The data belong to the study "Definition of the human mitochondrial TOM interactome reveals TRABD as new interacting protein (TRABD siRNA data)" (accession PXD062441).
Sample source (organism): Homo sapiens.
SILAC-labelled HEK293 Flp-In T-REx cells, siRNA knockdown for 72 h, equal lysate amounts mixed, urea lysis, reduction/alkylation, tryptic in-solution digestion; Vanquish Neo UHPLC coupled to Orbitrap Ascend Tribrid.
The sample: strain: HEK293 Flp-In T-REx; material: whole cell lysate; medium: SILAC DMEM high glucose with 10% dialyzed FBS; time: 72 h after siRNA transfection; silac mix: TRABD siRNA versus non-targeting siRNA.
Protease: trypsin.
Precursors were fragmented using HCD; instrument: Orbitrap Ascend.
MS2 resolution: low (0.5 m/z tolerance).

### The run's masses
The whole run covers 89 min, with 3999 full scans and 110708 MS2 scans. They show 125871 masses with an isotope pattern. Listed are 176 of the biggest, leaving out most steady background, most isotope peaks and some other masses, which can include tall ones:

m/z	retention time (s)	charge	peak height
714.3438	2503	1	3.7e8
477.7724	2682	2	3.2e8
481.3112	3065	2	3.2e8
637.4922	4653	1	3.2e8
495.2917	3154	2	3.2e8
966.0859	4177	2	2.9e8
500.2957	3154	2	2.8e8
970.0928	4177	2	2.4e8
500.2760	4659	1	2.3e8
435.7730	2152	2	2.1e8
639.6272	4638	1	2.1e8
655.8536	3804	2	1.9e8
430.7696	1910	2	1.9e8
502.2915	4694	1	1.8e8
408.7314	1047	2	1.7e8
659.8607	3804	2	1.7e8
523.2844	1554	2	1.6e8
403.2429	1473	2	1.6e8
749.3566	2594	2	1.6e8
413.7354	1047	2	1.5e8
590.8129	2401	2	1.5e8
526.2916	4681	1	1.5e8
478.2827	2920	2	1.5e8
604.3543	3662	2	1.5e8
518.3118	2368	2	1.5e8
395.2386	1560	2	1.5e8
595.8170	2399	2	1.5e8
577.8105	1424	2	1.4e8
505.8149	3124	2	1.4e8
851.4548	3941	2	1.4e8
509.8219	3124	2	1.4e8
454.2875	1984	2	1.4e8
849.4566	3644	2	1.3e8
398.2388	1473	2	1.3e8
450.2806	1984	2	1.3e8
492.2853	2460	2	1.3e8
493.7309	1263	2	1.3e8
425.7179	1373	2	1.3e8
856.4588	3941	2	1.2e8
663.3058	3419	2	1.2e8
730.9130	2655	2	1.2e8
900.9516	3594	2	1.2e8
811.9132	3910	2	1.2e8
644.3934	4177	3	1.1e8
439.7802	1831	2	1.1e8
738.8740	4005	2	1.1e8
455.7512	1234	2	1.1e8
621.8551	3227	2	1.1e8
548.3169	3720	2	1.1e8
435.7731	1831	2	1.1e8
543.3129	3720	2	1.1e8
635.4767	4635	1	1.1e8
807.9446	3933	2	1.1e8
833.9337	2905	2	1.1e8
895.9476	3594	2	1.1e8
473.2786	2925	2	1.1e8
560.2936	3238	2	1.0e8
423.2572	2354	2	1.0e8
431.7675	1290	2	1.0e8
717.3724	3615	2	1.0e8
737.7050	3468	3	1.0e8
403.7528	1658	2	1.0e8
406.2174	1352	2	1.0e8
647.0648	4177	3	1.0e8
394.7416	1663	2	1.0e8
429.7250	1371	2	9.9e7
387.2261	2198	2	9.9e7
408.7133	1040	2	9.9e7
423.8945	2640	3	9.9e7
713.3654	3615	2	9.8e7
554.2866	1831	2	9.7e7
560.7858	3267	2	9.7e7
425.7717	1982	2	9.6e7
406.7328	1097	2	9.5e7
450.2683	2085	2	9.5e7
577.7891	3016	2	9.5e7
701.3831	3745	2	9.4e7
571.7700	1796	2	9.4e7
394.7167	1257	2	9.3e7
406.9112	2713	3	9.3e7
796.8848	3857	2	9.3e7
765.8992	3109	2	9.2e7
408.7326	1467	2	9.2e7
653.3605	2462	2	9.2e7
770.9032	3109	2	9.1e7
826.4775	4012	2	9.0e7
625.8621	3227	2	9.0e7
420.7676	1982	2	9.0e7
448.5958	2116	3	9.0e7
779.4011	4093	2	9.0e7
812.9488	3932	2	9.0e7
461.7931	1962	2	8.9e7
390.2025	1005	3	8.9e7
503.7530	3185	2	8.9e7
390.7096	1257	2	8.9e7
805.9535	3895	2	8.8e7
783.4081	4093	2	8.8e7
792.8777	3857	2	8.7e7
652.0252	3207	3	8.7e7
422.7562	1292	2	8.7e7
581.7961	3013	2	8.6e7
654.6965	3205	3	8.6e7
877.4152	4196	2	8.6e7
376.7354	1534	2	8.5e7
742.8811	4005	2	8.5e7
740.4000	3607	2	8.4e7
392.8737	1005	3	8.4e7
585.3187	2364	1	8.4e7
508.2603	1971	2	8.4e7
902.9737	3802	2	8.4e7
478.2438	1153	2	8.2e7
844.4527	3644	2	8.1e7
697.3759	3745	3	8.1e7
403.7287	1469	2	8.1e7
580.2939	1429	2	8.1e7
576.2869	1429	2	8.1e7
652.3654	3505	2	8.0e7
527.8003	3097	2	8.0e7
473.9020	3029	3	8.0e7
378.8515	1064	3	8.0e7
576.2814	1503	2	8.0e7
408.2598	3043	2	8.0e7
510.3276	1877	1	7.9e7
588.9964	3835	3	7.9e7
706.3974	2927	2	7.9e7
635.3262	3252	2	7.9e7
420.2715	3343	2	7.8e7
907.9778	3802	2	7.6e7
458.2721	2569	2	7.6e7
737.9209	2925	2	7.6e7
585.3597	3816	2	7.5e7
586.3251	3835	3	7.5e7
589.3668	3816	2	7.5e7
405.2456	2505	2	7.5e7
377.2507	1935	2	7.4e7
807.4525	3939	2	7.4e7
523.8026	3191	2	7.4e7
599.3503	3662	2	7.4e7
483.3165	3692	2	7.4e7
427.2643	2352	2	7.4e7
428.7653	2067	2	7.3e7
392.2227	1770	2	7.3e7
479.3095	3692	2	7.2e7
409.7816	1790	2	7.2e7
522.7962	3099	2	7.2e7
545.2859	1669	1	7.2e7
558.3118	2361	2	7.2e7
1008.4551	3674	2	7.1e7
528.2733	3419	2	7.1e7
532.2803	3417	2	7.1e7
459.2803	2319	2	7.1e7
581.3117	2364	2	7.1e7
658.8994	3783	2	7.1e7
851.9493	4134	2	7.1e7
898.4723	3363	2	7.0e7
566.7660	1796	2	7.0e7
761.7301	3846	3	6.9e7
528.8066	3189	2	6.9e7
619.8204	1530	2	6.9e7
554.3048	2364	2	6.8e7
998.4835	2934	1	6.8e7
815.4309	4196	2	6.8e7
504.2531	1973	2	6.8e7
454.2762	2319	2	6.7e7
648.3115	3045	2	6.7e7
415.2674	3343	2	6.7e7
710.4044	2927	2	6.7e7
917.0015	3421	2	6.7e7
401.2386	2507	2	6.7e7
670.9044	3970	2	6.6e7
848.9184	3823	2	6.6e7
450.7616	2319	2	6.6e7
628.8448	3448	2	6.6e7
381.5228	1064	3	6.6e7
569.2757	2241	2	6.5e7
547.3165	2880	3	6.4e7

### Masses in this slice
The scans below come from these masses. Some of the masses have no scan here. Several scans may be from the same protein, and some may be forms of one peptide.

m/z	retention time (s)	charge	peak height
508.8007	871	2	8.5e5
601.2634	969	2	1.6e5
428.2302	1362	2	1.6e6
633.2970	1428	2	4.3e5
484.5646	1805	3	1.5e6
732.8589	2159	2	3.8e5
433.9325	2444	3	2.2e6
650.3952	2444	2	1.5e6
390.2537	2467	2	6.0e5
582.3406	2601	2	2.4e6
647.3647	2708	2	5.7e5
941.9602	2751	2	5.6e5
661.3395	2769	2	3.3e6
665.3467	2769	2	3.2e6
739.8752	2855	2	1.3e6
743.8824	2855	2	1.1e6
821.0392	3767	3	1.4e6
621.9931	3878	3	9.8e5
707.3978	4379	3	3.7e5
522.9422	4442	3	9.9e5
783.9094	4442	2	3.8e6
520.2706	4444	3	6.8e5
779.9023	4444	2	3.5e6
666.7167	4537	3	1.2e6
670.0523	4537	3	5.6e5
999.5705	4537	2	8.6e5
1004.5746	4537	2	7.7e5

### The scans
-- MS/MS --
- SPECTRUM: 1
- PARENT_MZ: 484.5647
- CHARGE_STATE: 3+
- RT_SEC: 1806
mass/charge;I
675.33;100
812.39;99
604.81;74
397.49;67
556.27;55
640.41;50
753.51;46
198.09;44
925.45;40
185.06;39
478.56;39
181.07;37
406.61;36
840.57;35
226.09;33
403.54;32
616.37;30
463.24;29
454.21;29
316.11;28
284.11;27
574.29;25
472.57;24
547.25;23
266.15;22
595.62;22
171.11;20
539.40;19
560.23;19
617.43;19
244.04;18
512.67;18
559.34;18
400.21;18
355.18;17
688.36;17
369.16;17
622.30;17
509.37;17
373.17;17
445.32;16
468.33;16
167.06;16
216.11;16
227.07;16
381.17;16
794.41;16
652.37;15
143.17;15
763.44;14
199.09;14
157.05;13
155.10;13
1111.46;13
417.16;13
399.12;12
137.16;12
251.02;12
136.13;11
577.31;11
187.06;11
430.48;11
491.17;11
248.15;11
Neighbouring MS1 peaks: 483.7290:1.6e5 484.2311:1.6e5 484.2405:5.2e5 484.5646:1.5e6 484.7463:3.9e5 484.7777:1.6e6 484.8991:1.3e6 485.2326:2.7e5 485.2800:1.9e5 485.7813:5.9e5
Interpretation: QDPSVLHTEEMR(+10) (99%)
Source protein: Hsc70-interacting protein (ST13, P50502) (or a close relative)
Annotation:
m/z 185.06: y1
m/z 316.11: y2
m/z 445.32: y3
m/z 574.29: y4
m/z 675.33: y5
m/z 812.39: y6
m/z 406.61: y6^2+
m/z 925.45: y7
m/z 463.24: y7^2+
m/z 512.67: y8^2+
m/z 1111.46: y9
m/z 556.27: y9^2+
m/z 604.81: y10^2+
m/z 403.54: y10^3+
m/z 244.04: b2
m/z 640.41: b6
m/z 794.41: y6-H2O
m/z 226.09: b2-H2O
m/z 622.30: b6-H2O
m/z 216.11: a2
m/z 400.21: a4
m/z 478.56: precursor-H2O^3+

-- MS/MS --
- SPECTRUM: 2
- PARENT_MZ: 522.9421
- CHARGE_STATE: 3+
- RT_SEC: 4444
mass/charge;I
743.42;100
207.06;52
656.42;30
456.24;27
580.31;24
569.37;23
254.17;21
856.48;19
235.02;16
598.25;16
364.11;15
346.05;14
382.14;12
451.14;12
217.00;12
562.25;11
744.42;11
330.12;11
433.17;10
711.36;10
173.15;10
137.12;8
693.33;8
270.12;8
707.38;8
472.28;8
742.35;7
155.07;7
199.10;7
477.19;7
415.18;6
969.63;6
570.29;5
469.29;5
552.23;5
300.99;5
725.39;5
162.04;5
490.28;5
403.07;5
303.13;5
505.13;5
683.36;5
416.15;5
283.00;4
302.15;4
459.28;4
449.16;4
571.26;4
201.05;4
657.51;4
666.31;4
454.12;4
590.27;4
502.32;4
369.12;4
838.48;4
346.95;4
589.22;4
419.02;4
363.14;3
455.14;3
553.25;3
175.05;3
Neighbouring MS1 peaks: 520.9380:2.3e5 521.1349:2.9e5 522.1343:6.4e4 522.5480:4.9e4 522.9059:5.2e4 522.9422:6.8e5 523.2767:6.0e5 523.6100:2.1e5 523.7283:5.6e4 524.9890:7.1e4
Interpretation: SFFSEIISSISDVK(+8) (99%)
Source protein: Serine/threonine-protein phosphatase 2A 55 kDa regulatory subunit B alpha isoform (PPP2R2A, P63151) (or a close relative)
Annotation:
m/z 155.07: y1
m/z 254.17: y2
m/z 369.12: y3
m/z 456.24: y4
m/z 569.37: y5
m/z 656.42: y6
m/z 743.42: y7
m/z 856.48: y8
m/z 969.63: y9
m/z 235.02: b2
m/z 382.14: b3
m/z 469.29: b4
m/z 598.25: b5
m/z 711.36: b6
m/z 137.12: y1-H2O
m/z 725.39: y7-H2O
m/z 838.48: y8-H2O
m/z 217.00: b2-H2O
m/z 364.11: b3-H2O
m/z 451.14: b4-H2O
m/z 580.31: b5-H2O
m/z 693.33: b6-H2O
m/z 207.06: a2
m/z 683.36: a6
m/z 744.42: y7 isotope

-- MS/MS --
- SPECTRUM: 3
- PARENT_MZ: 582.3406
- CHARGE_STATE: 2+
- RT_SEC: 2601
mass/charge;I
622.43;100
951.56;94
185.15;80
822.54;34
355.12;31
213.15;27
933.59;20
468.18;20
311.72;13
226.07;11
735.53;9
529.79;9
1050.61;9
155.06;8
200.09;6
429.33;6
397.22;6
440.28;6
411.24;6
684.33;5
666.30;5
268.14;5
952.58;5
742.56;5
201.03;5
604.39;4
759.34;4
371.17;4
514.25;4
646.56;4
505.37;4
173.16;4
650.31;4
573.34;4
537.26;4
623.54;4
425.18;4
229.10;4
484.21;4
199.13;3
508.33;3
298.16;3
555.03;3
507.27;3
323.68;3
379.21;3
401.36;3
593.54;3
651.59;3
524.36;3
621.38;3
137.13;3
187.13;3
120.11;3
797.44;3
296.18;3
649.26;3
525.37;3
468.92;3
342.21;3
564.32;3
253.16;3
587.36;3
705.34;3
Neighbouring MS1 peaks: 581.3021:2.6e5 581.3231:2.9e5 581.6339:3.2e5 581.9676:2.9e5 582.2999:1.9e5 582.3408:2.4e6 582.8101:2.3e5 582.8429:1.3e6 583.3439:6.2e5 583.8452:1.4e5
Interpretation: LVESLPQEIK(+8) (99%)
Source protein: Large ribosomal subunit protein bL12m (MRPL12, P52815)
Annotation:
m/z 155.06: y1
m/z 268.14: y2
m/z 397.22: y3
m/z 622.43: y5
m/z 311.72: y5^2+
m/z 735.53: y6
m/z 822.54: y7
m/z 951.56: y8
m/z 1050.61: y9
m/z 213.15: b2
m/z 342.21: b3
m/z 429.33: b4
m/z 137.13: y1-H2O
m/z 379.21: y3-H2O
m/z 507.27: y4-H2O
m/z 508.33: y4-NH3
m/z 604.39: y5-H2O
m/z 933.59: y8-H2O
m/z 411.24: b4-H2O
m/z 524.36: b5-H2O
m/z 621.38: b6-H2O
m/z 185.15: a2
m/z 623.54: y5 isotope
m/z 952.58: y8 isotope

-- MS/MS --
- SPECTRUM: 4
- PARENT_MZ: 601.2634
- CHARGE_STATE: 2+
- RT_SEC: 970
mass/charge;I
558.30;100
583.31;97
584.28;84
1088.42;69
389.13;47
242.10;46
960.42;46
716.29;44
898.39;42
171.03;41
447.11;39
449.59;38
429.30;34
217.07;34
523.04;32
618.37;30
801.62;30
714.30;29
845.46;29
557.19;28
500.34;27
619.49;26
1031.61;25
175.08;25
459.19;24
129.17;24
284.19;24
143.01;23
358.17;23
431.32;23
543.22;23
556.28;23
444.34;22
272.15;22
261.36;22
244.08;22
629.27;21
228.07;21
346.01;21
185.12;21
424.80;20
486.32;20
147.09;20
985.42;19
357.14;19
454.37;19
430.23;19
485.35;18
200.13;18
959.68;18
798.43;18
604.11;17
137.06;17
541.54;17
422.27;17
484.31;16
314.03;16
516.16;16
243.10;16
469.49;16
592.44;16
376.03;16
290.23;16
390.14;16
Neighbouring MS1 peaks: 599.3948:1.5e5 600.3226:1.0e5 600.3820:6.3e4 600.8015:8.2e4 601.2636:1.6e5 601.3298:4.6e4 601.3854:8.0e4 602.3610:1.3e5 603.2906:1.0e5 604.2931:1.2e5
Interpretation: LGADESEEEGR(+10) (99%)
Source protein: Nardilysin (NRDC, O43847)
Annotation:
m/z 185.12: y1
m/z 500.34: y4
m/z 629.27: y5
m/z 716.29: y6
m/z 845.46: y7
m/z 960.42: y8
m/z 1031.61: y9
m/z 1088.42: y10
m/z 171.03: b2
m/z 357.14: b4
m/z 486.32: b5
m/z 143.01: a2
m/z 242.10: y2 or b3
m/z 592.44: precursor-H2O^2+

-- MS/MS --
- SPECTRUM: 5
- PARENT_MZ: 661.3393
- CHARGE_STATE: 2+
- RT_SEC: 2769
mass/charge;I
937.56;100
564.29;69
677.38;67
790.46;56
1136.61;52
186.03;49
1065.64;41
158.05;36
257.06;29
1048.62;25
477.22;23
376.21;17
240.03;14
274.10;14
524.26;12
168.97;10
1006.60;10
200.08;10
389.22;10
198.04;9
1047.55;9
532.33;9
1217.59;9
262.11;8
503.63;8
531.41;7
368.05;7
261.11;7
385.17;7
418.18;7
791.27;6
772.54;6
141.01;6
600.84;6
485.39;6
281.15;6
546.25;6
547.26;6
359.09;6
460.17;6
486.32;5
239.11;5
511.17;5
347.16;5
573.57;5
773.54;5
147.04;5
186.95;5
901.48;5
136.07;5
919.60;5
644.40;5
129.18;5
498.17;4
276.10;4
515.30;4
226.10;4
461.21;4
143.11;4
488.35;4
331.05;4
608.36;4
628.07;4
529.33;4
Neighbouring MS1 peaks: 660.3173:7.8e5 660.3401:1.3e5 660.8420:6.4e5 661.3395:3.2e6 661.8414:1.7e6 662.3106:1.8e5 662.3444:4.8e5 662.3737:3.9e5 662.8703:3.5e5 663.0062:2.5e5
Interpretation: NAAQFLLSTNDK (99%)
Source protein: Serine/threonine-protein phosphatase 2A 55 kDa regulatory subunit B alpha isoform (PPP2R2A, P63151)
Annotation:
m/z 147.04: y1
m/z 262.11: y2
m/z 376.21: y3
m/z 477.22: y4
m/z 564.29: y5
m/z 677.38: y6
m/z 790.46: y7
m/z 937.56: y8
m/z 1065.64: y9
m/z 1136.61: y10
m/z 186.03: b2
m/z 257.06: b3
m/z 385.17: b4
m/z 532.33: b5
m/z 129.18: y1-H2O
m/z 359.09: y3-NH3
m/z 546.25: y5-H2O
m/z 772.54: y7-H2O
m/z 919.60: y8-H2O
m/z 1047.55: y9-H2O
m/z 1048.62: y9-NH3
m/z 524.26: y9-H2O^2+
m/z 168.97: b2-NH3
m/z 239.11: b3-H2O
m/z 240.03: b3-NH3
m/z 515.30: b5-NH3
m/z 158.05: a2
m/z 791.27: y7 isotope

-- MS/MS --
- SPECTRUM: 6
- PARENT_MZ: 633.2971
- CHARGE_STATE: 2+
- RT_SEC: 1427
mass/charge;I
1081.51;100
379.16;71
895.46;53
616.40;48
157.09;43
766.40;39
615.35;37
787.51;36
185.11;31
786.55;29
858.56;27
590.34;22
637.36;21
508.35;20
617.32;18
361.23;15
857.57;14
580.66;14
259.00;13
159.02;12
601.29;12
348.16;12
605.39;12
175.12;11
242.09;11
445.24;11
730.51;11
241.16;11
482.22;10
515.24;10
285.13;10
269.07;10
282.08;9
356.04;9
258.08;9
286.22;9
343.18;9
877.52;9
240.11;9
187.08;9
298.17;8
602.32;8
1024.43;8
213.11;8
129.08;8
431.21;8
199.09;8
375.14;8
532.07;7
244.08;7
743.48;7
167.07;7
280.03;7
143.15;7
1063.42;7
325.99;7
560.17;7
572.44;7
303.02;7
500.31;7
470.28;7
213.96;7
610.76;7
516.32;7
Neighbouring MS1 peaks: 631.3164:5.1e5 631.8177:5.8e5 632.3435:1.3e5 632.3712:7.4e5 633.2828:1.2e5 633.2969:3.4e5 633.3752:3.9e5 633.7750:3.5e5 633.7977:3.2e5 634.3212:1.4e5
Interpretation: ALGEEEEEPPR(+10) (99%)
Source protein: Zinc finger protein 428 (ZNF428, Q96B54)
Annotation:
m/z 282.08: y2
m/z 379.16: y3
m/z 508.35: y4
m/z 637.36: y5
m/z 766.40: y6
m/z 895.46: y7
m/z 1024.43: y8
m/z 1081.51: y9
m/z 242.09: b3
m/z 500.31: b5
m/z 361.23: y3-H2O
m/z 877.52: y7-H2O
m/z 482.22: b5-H2O
m/z 157.09: a2
m/z 343.18: a4
m/z 601.29: a6
m/z 185.11: y1 or b2

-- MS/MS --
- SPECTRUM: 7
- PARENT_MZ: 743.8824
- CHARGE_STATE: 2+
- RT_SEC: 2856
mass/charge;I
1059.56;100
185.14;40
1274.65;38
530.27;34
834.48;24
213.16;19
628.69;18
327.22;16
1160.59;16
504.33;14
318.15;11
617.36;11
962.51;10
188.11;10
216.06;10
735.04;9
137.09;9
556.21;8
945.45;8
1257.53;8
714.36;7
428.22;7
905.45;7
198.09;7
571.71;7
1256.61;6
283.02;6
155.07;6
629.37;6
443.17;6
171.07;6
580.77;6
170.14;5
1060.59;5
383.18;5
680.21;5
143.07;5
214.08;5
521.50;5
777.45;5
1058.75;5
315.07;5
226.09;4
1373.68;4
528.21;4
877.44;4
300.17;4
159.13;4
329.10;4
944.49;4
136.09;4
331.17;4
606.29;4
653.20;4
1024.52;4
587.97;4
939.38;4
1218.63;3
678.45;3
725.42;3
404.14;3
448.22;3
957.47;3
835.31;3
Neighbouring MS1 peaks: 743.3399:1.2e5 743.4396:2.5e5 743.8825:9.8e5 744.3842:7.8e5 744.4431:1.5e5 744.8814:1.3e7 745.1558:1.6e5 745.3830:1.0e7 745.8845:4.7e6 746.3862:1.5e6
Interpretation: IVNTPQGC(cam)LWYK(+8) (99%)
Source protein: Nardilysin (NRDC, O43847)
Annotation:
m/z 155.07: y1
m/z 318.15: y2
m/z 504.33: y3
m/z 617.36: y4
m/z 777.45: y5
m/z 834.48: y6
m/z 962.51: y7
m/z 1059.56: y8
m/z 530.27: y8^2+
m/z 1160.59: y9
m/z 580.77: y9^2+
m/z 1274.65: y10
m/z 1373.68: y11
m/z 213.16: b2
m/z 327.22: b3
m/z 428.22: b4
m/z 137.09: y1-H2O
m/z 300.17: y2-H2O
m/z 944.49: y7-H2O
m/z 945.45: y7-NH3
m/z 1256.61: y10-H2O
m/z 1257.53: y10-NH3
m/z 185.14: a2
m/z 735.04: precursor-H2O^2+
m/z 136.09: Y immonium
m/z 159.13: W immonium
m/z 835.31: y6 isotope
m/z 1060.59: y8 isotope

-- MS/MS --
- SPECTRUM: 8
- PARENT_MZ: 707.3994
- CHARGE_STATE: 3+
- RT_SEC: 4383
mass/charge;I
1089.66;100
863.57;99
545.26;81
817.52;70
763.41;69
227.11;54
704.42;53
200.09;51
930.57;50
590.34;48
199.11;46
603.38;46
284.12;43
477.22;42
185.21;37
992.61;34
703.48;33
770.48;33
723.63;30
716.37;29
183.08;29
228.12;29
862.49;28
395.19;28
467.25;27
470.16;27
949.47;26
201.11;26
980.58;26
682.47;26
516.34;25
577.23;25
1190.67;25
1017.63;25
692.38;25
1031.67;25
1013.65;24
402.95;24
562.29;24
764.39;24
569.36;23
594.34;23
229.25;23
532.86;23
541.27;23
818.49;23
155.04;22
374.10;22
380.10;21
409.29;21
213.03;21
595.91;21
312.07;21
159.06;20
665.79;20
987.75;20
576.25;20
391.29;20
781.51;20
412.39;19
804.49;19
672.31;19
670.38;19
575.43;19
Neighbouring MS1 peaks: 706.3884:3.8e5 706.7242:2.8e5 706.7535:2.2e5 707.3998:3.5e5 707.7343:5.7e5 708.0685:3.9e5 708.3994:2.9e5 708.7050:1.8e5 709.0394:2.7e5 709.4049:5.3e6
Interpretation: NLPLHELITPEFISTFIK(+8) (99%)
Source protein: Ribonuclease P protein subunit p40 (RPP40, O75818)
Annotation:
m/z 155.04: y1
m/z 516.34: y4
m/z 603.38: y5
m/z 716.37: y6
m/z 863.57: y7
m/z 992.61: y8
m/z 1089.66: y9
m/z 545.26: y9^2+
m/z 1190.67: y10
m/z 595.91: y10^2+
m/z 575.43: b5
m/z 704.42: b6
m/z 817.52: b7
m/z 409.29: b7^2+
m/z 930.57: b8
m/z 1031.67: b9
m/z 1013.65: b9-H2O
m/z 200.09: a2
m/z 818.49: b7 isotope

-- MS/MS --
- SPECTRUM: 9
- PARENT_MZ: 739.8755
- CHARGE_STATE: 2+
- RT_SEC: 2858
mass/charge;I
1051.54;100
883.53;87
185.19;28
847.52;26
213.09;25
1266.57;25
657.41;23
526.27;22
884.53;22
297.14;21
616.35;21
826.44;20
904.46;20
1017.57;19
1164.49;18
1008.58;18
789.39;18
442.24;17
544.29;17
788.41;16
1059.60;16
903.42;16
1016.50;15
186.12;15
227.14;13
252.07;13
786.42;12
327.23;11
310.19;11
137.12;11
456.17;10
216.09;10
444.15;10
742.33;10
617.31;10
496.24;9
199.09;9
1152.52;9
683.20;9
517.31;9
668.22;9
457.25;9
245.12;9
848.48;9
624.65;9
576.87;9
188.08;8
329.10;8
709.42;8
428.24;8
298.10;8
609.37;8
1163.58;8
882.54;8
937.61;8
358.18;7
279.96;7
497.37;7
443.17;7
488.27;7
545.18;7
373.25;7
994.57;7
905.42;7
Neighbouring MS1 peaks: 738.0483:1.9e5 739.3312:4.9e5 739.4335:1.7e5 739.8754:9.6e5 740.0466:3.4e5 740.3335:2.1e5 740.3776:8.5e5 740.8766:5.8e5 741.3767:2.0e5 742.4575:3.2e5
Against scan 7, this peptide measures about 8.01 Da lighter. Recurring here: scan 7's b2, b3 and b4. Shifted by that mass, divided by the ion's charge: that scan's y3 to 496.24, y4 to 609.37, y6 to 826.44, y8 to 1051.54, y8^2+ to 526.27.
Interpretation: IVNTPQGC(cam)LWYK (99%)
Source protein: Nardilysin (NRDC, O43847)
Annotation:
m/z 496.24: y3
m/z 609.37: y4
m/z 826.44: y6
m/z 1051.54: y8
m/z 526.27: y8^2+
m/z 1152.52: y9
m/z 576.87: y9^2+
m/z 1266.57: y10
m/z 213.09: b2
m/z 327.23: b3
m/z 428.24: b4
m/z 937.61: y7-NH3
m/z 185.19: a2
m/z 310.19: y2 or b3-NH3

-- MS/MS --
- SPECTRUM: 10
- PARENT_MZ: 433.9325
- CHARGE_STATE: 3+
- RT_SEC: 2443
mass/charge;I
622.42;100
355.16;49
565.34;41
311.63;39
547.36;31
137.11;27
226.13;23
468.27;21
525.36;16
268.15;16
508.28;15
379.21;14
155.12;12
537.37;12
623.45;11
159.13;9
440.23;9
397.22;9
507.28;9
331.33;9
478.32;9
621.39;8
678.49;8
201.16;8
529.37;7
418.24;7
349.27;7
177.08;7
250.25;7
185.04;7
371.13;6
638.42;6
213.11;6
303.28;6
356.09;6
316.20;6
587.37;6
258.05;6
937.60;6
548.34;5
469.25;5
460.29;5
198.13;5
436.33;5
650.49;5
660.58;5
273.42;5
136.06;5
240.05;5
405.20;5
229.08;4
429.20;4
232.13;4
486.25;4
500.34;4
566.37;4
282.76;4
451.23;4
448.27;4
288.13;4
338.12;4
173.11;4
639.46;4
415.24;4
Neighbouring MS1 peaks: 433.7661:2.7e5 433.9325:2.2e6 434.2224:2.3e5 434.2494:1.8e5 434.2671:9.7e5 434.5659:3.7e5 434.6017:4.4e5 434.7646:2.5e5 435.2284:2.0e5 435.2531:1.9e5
Relative to scan 3, this peptide measures about 136.11 Da heavier. Shared peaks include scan 3's y1, y2, y3, y5 and y5^2+. Moved by the same mass: scan 3's b2 to 349.27 (b3 here), b3 to 478.32 (b4 here), b4 to 565.34 (b5 here).
Interpretation: K(+8)LVESLPQEIK(+8) (99%)
Source protein: Large ribosomal subunit protein bL12m (MRPL12, P52815)
Annotation:
m/z 155.12: y1
m/z 268.15: y2
m/z 397.22: y3
m/z 525.36: y4
m/z 622.42: y5
m/z 311.63: y5^2+
m/z 349.27: b3
m/z 478.32: b4
m/z 565.34: b5
m/z 678.49: b6
m/z 137.11: y1-H2O
m/z 507.28: y4-H2O
m/z 460.29: b4-H2O
m/z 547.36: b5-H2O
m/z 537.37: a5
m/z 379.21: y3-H2O or b7-H2O^2+
m/z 566.37: b5 isotope
m/z 623.45: y5 isotope

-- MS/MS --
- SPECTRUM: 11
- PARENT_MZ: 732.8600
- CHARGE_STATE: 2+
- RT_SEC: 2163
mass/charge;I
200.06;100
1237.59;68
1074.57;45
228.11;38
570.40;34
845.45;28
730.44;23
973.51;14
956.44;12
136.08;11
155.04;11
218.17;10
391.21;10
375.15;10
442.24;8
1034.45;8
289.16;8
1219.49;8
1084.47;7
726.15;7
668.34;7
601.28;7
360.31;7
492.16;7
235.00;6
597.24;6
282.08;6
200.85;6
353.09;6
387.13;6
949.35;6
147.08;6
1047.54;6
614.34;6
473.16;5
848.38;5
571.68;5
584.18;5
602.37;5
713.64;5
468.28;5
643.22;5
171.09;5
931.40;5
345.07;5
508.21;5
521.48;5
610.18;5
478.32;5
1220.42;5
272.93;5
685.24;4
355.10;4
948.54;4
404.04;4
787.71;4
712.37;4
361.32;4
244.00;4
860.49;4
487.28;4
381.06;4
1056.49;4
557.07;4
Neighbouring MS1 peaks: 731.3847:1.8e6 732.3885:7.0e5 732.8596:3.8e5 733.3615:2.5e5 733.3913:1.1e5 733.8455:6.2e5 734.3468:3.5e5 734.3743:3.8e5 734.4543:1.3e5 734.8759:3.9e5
Interpretation: (cam)-AVYTQDC(cam)PLAAAK (85%); alternatively something else (15%)
Source protein: Alanine--tRNA ligase, cytoplasmic (AARS1, P49588)
Annotation:
m/z 147.08: y1
m/z 218.17: y2
m/z 289.16: y3
m/z 360.31: y4
m/z 570.40: y6
m/z 730.44: y7
m/z 845.45: y8
m/z 973.51: y9
m/z 487.28: y9^2+
m/z 1074.57: y10
m/z 1237.59: y11
m/z 228.11: b2
m/z 391.21: b3
m/z 492.16: b4
m/z 712.37: y7-H2O
m/z 956.44: y9-NH3
m/z 1056.49: y10-H2O
m/z 200.06: a2 or y2-H2O
m/z 136.08: Y immonium

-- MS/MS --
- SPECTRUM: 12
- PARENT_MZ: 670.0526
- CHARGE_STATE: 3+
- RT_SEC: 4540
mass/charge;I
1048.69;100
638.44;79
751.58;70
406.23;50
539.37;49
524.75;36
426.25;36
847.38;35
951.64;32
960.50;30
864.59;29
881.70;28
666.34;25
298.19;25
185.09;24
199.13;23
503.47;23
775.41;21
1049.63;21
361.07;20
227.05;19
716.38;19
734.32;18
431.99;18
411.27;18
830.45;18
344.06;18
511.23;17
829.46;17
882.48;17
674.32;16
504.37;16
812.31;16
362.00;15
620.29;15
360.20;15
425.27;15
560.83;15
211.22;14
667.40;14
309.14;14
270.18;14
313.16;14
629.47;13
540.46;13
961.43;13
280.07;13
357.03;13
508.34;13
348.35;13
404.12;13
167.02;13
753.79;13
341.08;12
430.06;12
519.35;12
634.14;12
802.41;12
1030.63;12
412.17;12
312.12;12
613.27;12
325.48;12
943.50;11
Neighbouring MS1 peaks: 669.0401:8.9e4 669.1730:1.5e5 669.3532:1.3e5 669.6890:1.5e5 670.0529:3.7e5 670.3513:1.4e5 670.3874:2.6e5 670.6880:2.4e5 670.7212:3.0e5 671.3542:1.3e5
Interpretation: FGAQNESLLPSILVLLQR(+10) (99%)
Source protein: Coatomer subunit gamma-2 (COPG2, Q9UBF2)
Annotation:
m/z 185.09: y1
m/z 313.16: y2
m/z 426.25: y3
m/z 539.37: y4
m/z 270.18: y4^2+
m/z 638.44: y5
m/z 751.58: y6
m/z 864.59: y7
m/z 951.64: y8
m/z 1048.69: y9
m/z 524.75: y9^2+
m/z 404.12: b4
m/z 734.32: b7
m/z 847.38: b8
m/z 960.50: b9
m/z 540.46: y4 isotope
m/z 961.43: b9 isotope
m/z 1049.63: y9 isotope

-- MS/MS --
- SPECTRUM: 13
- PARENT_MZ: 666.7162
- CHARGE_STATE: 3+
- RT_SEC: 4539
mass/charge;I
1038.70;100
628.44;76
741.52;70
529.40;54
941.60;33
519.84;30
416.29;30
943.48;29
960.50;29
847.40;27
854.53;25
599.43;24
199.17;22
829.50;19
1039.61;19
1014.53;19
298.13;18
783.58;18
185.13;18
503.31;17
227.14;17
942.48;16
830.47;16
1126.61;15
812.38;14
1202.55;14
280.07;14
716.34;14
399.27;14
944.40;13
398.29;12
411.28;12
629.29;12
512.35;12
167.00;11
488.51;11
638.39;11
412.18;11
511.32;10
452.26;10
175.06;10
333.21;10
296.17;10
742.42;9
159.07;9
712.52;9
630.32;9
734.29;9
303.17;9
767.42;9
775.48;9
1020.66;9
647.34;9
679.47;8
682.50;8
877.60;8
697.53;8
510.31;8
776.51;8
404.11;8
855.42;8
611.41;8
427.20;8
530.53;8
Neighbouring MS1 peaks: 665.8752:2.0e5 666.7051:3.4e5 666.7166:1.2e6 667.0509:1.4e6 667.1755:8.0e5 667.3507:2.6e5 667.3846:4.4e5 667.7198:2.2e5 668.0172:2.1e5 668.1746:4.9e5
Against scan 12, the neutral mass is about 10.01 Da lighter. Shared peaks include that scan's b7, b8 and b9. Shifted by that mass: scan 12's y1 to 175.06, y2 to 303.17, y3 to 416.29, y4 to 529.40, y5 to 628.44.
Interpretation: FGAQNESLLPSILVLLQR (98%)
Source protein: Coatomer subunit gamma-2 (COPG2, Q9UBF2)
Annotation:
m/z 175.06: y1
m/z 303.17: y2
m/z 416.29: y3
m/z 529.40: y4
m/z 628.44: y5
m/z 741.52: y6
m/z 854.53: y7
m/z 941.60: y8
m/z 1038.70: y9
m/z 519.84: y9^2+
m/z 647.34: b6
m/z 734.29: b7
m/z 847.40: b8
m/z 960.50: b9
m/z 398.29: y3-H2O
m/z 399.27: y3-NH3
m/z 512.35: y4-NH3
m/z 611.41: y5-NH3
m/z 1020.66: y9-H2O
m/z 716.34: b7-H2O
m/z 829.50: b8-H2O
m/z 1126.61: b11-H2O
m/z 530.53: y4 isotope
m/z 742.42: y6 isotope
m/z 855.42: y7 isotope
m/z 942.48: y8 isotope
m/z 1039.61: y9 isotope

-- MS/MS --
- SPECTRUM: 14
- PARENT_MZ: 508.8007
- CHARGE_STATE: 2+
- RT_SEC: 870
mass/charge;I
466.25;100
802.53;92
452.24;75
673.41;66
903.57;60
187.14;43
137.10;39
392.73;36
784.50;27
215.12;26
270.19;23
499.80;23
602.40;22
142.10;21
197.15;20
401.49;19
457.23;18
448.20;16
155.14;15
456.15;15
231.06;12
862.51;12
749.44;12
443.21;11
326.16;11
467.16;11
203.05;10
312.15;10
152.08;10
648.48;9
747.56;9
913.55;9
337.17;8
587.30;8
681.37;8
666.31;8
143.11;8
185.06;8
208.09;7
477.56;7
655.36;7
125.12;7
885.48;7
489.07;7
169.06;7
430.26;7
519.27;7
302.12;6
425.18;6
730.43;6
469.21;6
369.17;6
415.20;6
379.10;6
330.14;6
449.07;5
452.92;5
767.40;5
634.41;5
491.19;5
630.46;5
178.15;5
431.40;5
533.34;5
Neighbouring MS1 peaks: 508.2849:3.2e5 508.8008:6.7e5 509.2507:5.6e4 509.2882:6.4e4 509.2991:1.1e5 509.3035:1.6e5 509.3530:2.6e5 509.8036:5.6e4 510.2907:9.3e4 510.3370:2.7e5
Interpretation: LTEAK(+8)PVDK(+8) (99%)
Source protein: Large ribosomal subunit protein bL12m (MRPL12, P52815)
Annotation:
m/z 155.14: y1
m/z 270.19: y2
m/z 369.17: y3
m/z 466.25: y4
m/z 602.40: y5
m/z 673.41: y6
m/z 337.17: y6^2+
m/z 802.53: y7
m/z 903.57: y8
m/z 452.24: y8^2+
m/z 215.12: b2
m/z 415.20: b4
m/z 648.48: b6
m/z 747.56: b7
m/z 862.51: b8
m/z 137.10: y1-H2O
m/z 655.36: y6-H2O
m/z 784.50: y7-H2O
m/z 392.73: y7-H2O^2+
m/z 885.48: y8-H2O
m/z 197.15: b2-H2O
m/z 326.16: b3-H2O
m/z 533.34: b5-H2O
m/z 630.46: b6-H2O
m/z 730.43: b7-NH3
m/z 187.14: a2
m/z 499.80: precursor-H2O^2+
m/z 467.16: y4 isotope

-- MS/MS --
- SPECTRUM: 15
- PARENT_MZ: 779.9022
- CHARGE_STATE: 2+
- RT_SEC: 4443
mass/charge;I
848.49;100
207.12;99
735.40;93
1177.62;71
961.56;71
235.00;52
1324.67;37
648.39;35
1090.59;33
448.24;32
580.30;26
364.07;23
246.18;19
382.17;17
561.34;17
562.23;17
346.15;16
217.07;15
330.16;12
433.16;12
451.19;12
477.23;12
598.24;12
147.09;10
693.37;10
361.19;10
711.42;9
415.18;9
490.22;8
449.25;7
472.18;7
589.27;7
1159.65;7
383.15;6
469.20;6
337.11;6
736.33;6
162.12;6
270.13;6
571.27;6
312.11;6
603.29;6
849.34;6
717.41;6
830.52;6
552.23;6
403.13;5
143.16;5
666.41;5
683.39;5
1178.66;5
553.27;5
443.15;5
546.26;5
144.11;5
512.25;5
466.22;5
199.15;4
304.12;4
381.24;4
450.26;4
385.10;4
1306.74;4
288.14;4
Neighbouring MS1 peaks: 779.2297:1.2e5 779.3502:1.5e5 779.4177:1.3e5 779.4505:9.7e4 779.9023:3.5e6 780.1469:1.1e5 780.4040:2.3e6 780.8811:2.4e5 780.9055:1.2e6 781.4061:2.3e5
Compared with scan 2, this peptide measures about 8.01 Da lighter. The peaks in common include scan 2's b2, b3, b4, b5 and b6. Shifted by that mass: scan 2's y1 to 147.09, y2 to 246.18, y3 to 361.19, y4 to 448.24, y5 to 561.34.
Interpretation: SFFSEIISSISDVK (99%)
Source protein: Serine/threonine-protein phosphatase 2A 55 kDa regulatory subunit B alpha isoform (PPP2R2A, P63151) (or a close relative)
Annotation:
m/z 147.09: y1
m/z 246.18: y2
m/z 361.19: y3
m/z 448.24: y4
m/z 561.34: y5
m/z 648.39: y6
m/z 735.40: y7
m/z 848.49: y8
m/z 961.56: y9
m/z 1090.59: y10
m/z 1177.62: y11
m/z 589.27: y11^2+
m/z 1324.67: y12
m/z 235.00: b2
m/z 382.17: b3
m/z 469.20: b4
m/z 598.24: b5
m/z 711.42: b6
m/z 717.41: y7-H2O
m/z 830.52: y8-H2O
m/z 1159.65: y11-H2O
m/z 1306.74: y12-H2O
m/z 217.07: b2-H2O
m/z 364.07: b3-H2O
m/z 451.19: b4-H2O
m/z 693.37: b6-H2O
m/z 207.12: a2
m/z 683.39: a6
m/z 580.30: b5-H2O or y11-H2O^2+
m/z 383.15: b3 isotope
m/z 449.25: y4 isotope
m/z 736.33: y7 isotope
m/z 849.34: y8 isotope
m/z 1178.66: y11 isotope

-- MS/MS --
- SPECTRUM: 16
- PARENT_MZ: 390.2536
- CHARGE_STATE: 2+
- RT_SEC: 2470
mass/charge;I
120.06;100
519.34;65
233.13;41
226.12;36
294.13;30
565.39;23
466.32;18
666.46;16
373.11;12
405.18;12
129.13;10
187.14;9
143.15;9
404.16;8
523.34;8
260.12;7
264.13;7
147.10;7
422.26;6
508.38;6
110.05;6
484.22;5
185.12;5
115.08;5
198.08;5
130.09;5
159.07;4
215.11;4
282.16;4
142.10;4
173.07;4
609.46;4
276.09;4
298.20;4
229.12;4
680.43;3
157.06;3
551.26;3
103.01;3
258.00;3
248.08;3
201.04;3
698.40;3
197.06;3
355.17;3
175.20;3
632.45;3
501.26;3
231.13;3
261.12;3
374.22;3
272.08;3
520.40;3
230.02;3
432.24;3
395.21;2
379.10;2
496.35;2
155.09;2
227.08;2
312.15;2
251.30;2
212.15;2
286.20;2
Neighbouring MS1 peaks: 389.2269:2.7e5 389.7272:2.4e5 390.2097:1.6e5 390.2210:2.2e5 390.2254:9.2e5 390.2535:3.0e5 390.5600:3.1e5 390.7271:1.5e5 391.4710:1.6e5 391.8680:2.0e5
Interpretation: ITVALPR(+10) (90%)
Source protein: DNA polymerase delta catalytic subunit (POLD1, P28340)
Annotation:
m/z 185.12: y1
m/z 282.16: y2
m/z 395.21: y3
m/z 466.32: y4
m/z 565.39: y5
m/z 666.46: y6
m/z 215.11: b2
m/z 197.06: b2-H2O
m/z 187.14: a2
m/z 286.20: a3

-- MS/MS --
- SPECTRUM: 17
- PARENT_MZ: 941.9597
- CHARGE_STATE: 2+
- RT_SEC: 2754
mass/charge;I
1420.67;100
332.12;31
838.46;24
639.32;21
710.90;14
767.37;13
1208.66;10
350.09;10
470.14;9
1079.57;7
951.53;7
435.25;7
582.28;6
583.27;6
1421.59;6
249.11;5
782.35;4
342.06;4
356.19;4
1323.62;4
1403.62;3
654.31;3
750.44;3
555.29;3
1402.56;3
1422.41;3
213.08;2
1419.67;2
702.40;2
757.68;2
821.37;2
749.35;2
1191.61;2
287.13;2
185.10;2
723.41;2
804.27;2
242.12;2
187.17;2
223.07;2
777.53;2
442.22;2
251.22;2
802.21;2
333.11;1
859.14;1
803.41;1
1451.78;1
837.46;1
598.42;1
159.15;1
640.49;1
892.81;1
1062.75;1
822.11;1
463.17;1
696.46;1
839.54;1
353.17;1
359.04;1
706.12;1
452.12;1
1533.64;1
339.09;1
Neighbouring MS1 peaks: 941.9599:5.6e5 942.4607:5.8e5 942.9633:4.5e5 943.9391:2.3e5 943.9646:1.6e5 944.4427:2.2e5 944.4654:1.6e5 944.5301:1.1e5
Interpretation: VSYIPDEQIAQGPENGR(+10) (99%)
Source protein: Insulin-like growth factor 2 mRNA-binding protein 1 (IGF2BP1, Q9NZI8)
Annotation:
m/z 185.10: y1
m/z 242.12: y2
m/z 356.19: y3
m/z 582.28: y5
m/z 639.32: y6
m/z 767.37: y7
m/z 838.46: y8
m/z 951.53: y9
m/z 1079.57: y10
m/z 1208.66: y11
m/z 1323.62: y12
m/z 1420.67: y13
m/z 710.90: y13^2+
m/z 350.09: b3
m/z 750.44: y7-NH3
m/z 821.37: y8-NH3
m/z 1402.56: y13-H2O
m/z 1403.62: y13-NH3
m/z 332.12: b3-H2O
m/z 435.25: a4
m/z 640.49: y6 isotope
m/z 839.54: y8 isotope
m/z 1421.59: y13 isotope

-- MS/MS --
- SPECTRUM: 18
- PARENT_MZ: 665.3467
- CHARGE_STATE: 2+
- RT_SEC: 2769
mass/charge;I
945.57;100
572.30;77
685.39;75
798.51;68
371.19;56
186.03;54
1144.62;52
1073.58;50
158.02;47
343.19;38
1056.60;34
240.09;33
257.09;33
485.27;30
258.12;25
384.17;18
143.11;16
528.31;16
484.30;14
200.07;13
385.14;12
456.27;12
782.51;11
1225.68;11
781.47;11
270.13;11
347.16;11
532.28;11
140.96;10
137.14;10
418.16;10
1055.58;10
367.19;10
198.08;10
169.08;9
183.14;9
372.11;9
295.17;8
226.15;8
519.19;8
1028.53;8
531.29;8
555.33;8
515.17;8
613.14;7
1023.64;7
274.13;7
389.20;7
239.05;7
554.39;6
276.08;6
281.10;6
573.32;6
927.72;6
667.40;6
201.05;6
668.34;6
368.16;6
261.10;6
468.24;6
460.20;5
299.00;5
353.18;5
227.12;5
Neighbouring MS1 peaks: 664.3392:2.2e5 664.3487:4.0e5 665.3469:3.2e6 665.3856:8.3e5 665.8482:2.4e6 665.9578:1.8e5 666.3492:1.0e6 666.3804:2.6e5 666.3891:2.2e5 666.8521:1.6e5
Against scan 5, the neutral mass is about 8.01 Da heavier. Shared peaks include that scan's b2, b3 and b5. Shifted by that mass: that scan's y2 to 270.13, y3 to 384.17, y4 to 485.27, y5 to 572.30, y6 to 685.39.
Interpretation: NAAQFLLSTNDK(+8) (99%)
Source protein: Serine/threonine-protein phosphatase 2A 55 kDa regulatory subunit B alpha isoform (PPP2R2A, P63151)
Annotation:
m/z 270.13: y2
m/z 384.17: y3
m/z 485.27: y4
m/z 572.30: y5
m/z 685.39: y6
m/z 343.19: y6^2+
m/z 798.51: y7
m/z 945.57: y8
m/z 1073.58: y9
m/z 1144.62: y10
m/z 186.03: b2
m/z 257.09: b3
m/z 532.28: b5
m/z 137.14: y1-H2O
m/z 468.24: y4-NH3
m/z 554.39: y5-H2O
m/z 555.33: y5-NH3
m/z 667.40: y6-H2O
m/z 781.47: y7-NH3
m/z 1055.58: y9-H2O
m/z 1056.60: y9-NH3
m/z 528.31: y9-H2O^2+
m/z 169.08: b2-NH3
m/z 239.05: b3-H2O
m/z 240.09: b3-NH3
m/z 515.17: b5-NH3
m/z 158.02: a2
m/z 367.19: b4-H2O or y3-NH3
m/z 573.32: y5 isotope

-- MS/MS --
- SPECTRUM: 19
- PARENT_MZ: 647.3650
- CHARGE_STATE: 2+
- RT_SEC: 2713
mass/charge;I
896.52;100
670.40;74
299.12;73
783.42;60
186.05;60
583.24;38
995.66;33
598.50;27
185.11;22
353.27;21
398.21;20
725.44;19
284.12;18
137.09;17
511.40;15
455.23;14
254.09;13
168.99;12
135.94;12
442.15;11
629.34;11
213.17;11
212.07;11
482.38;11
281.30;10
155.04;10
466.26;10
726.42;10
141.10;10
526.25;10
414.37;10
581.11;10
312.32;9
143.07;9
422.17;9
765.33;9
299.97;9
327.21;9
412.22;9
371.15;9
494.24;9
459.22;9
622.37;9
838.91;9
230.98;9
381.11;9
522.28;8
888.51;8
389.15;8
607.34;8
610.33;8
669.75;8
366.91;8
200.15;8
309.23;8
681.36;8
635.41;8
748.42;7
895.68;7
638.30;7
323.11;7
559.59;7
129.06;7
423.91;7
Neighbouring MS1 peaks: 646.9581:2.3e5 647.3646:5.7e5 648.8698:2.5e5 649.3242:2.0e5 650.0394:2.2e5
Interpretation: ANLVLLSGANEGK(+8) (99%)
Source protein: Nardilysin (NRDC, O43847)
Annotation:
m/z 155.04: y1
m/z 212.07: y2
m/z 455.23: y4
m/z 526.25: y5
m/z 583.24: y6
m/z 670.40: y7
m/z 783.42: y8
m/z 896.52: y9
m/z 995.66: y10
m/z 186.05: b2
m/z 299.12: b3
m/z 398.21: b4
m/z 511.40: b5
m/z 137.09: y1-H2O
m/z 323.11: y3-H2O
m/z 168.99: b2-NH3
m/z 381.11: b4-NH3
m/z 494.24: b5-NH3
m/z 607.34: b6-NH3
m/z 638.30: precursor-H2O^2+

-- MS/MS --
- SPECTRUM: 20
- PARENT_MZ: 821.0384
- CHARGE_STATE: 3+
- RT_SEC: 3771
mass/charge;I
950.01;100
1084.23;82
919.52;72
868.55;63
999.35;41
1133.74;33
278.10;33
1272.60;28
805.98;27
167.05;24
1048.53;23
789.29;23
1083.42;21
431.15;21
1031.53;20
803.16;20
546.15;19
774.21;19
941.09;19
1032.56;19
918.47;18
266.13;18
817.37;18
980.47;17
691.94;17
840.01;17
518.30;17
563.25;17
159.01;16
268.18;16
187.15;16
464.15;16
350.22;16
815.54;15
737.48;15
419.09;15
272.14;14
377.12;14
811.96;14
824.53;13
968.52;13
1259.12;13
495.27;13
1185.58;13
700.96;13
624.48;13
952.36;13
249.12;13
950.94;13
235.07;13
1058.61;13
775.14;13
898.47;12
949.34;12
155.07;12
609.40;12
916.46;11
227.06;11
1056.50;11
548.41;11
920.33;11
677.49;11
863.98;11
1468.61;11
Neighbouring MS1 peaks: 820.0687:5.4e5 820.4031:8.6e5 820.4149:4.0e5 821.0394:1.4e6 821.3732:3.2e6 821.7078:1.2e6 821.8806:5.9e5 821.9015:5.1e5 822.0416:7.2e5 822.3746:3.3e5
Interpretation: GEYNVYSTFQSHEPEFDYLK(+8) (99%)
Source protein: Serine/threonine-protein phosphatase 2A 55 kDa regulatory subunit B alpha isoform (PPP2R2A, P63151) (or a close relative)
Annotation:
m/z 155.07: y1
m/z 268.18: y2
m/z 431.15: y3
m/z 919.52: y7
m/z 1048.53: y8
m/z 1185.58: y9
m/z 1272.60: y10
m/z 700.96: y11^2+
m/z 868.55: y14^2+
m/z 950.01: y15^2+
m/z 999.35: y16^2+
m/z 1056.50: y17^2+
m/z 187.15: b2
m/z 350.22: b3
m/z 464.15: b4
m/z 563.25: b5
m/z 1031.53: y8-NH3
m/z 691.94: y11-H2O^2+
m/z 941.09: y15-H2O^2+
m/z 159.01: a2
m/z 546.15: y4 or b5-NH3
m/z 920.33: y7 isotope

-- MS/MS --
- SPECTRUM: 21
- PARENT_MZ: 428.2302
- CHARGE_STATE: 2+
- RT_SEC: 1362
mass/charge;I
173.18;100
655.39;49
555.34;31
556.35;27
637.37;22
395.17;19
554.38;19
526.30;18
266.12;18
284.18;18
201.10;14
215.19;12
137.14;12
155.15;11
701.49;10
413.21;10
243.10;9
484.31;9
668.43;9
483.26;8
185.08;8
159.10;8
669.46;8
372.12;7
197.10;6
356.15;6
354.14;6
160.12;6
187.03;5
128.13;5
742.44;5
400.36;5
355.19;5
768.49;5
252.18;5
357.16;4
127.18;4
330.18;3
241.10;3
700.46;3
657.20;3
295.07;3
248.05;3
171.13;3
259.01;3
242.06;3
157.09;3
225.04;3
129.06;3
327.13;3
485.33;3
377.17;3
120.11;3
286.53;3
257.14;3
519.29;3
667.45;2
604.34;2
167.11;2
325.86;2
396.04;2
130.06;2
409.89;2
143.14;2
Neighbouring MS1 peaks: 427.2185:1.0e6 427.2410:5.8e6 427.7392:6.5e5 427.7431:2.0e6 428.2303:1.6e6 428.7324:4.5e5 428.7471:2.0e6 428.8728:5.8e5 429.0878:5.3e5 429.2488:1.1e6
Interpretation: SLEIEEK(+8) (99%)
Source protein: Serine/threonine-protein phosphatase 2A 55 kDa regulatory subunit B alpha isoform (PPP2R2A, P63151) (or a close relative)
Annotation:
m/z 155.15: y1
m/z 284.18: y2
m/z 413.21: y3
m/z 526.30: y4
m/z 655.39: y5
m/z 768.49: y6
m/z 201.10: b2
m/z 330.18: b3
m/z 701.49: b6
m/z 137.14: y1-H2O
m/z 266.12: y2-H2O
m/z 395.17: y3-H2O
m/z 637.37: y5-H2O
m/z 554.38: b5-H2O
m/z 173.18: a2
m/z 396.04: y3-H2O isotope

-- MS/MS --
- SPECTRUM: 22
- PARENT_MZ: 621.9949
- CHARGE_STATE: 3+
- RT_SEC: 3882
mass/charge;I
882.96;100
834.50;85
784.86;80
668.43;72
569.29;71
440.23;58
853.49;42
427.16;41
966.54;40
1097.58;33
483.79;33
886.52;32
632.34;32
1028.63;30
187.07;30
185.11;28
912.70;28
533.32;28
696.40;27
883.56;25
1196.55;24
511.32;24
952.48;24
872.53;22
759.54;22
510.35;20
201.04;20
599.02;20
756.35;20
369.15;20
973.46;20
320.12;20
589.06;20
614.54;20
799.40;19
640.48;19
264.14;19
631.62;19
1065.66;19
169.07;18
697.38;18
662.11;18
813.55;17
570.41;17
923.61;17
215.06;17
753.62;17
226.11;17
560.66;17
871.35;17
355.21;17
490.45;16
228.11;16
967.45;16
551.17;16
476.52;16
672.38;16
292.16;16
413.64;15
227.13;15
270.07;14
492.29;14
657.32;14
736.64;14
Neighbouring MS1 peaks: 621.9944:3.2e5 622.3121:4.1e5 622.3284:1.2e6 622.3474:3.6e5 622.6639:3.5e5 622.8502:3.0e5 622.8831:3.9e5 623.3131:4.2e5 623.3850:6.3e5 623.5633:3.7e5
Interpretation: VPVFR(+10)PMDLMVEASPR(+10) (99%)
Source protein: Serine/threonine-protein phosphatase 2A 55 kDa regulatory subunit B alpha isoform (PPP2R2A, P63151)
Annotation:
m/z 185.11: y1
m/z 369.15: y3
m/z 440.23: y4
m/z 569.29: y5
m/z 668.43: y6
m/z 799.40: y7
m/z 784.86: y13^2+
m/z 834.50: y14^2+
m/z 882.96: y15^2+
m/z 952.48: b8
m/z 1065.66: b9
m/z 533.32: b9^2+
m/z 1196.55: b10
m/z 599.02: b10^2+
m/z 264.14: y2-H2O
m/z 169.07: a2
m/z 570.41: y5 isotope

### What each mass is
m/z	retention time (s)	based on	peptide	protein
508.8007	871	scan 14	LTEAK(+8)PVDK(+8)	MRPL12
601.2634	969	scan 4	LGADESEEEGR(+10)	NRDC
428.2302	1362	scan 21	SLEIEEK(+8)	PPP2R2A (or a close relative)
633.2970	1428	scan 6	ALGEEEEEPPR(+10)	ZNF428
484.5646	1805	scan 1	QDPSVLHTEEMR(+10)	ST13 (or a close relative)
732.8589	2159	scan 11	(cam)-AVYTQDC(cam)PLAAAK	AARS1
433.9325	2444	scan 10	K(+8)LVESLPQEIK(+8)	MRPL12
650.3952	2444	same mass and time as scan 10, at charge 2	K(+8)LVESLPQEIK(+8)	MRPL12
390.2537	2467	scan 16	ITVALPR(+10)	POLD1
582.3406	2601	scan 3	LVESLPQEIK(+8)	MRPL12
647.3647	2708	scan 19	ANLVLLSGANEGK(+8)	NRDC
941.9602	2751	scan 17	VSYIPDEQIAQGPENGR(+10)	IGF2BP1
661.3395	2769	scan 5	NAAQFLLSTNDK	PPP2R2A
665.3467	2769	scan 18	NAAQFLLSTNDK(+8)	PPP2R2A
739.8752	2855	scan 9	IVNTPQGC(cam)LWYK	NRDC
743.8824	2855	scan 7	IVNTPQGC(cam)LWYK(+8)	NRDC
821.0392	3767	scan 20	GEYNVYSTFQSHEPEFDYLK(+8)	PPP2R2A (or a close relative)
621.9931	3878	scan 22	VPVFR(+10)PMDLMVEASPR(+10)	PPP2R2A
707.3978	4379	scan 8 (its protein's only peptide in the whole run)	NLPLHELITPEFISTFIK(+8)	RPP40 (rests on one peptide)
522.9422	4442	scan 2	SFFSEIISSISDVK(+8)	PPP2R2A (or a close relative)
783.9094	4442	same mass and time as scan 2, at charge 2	SFFSEIISSISDVK(+8)	PPP2R2A (or a close relative)
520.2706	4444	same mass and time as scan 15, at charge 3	SFFSEIISSISDVK	PPP2R2A (or a close relative)
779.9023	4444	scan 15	SFFSEIISSISDVK	PPP2R2A (or a close relative)
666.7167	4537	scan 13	FGAQNESLLPSILVLLQR	COPG2
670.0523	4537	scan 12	FGAQNESLLPSILVLLQR(+10)	COPG2
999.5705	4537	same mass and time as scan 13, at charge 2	FGAQNESLLPSILVLLQR	COPG2
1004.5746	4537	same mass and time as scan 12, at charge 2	FGAQNESLLPSILVLLQR(+10)	COPG2

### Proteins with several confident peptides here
- Scans 2, 5, 15, 18, 20, 21 and 22: 5 peptides of Serine/threonine-protein phosphatase 2A 55 kDa regulatory subunit B alpha isoform (PPP2R2A, P63151). These scans cover residues 69-95, 106-117, 154-169 and 279-292 of its 447 residues. 3 of the peptides could also come from a close relative.
- Scans 3, 10 and 14: 3 peptides of Large ribosomal subunit protein bL12m (MRPL12, P52815). These scans cover residues 134-142 and 163-173 of its 198 residues.
- Scans 4, 7, 9 and 19: 3 peptides of Nardilysin (NRDC, O43847). These scans cover residues 81-91, 607-619 and 683-694 of its 1151 residues.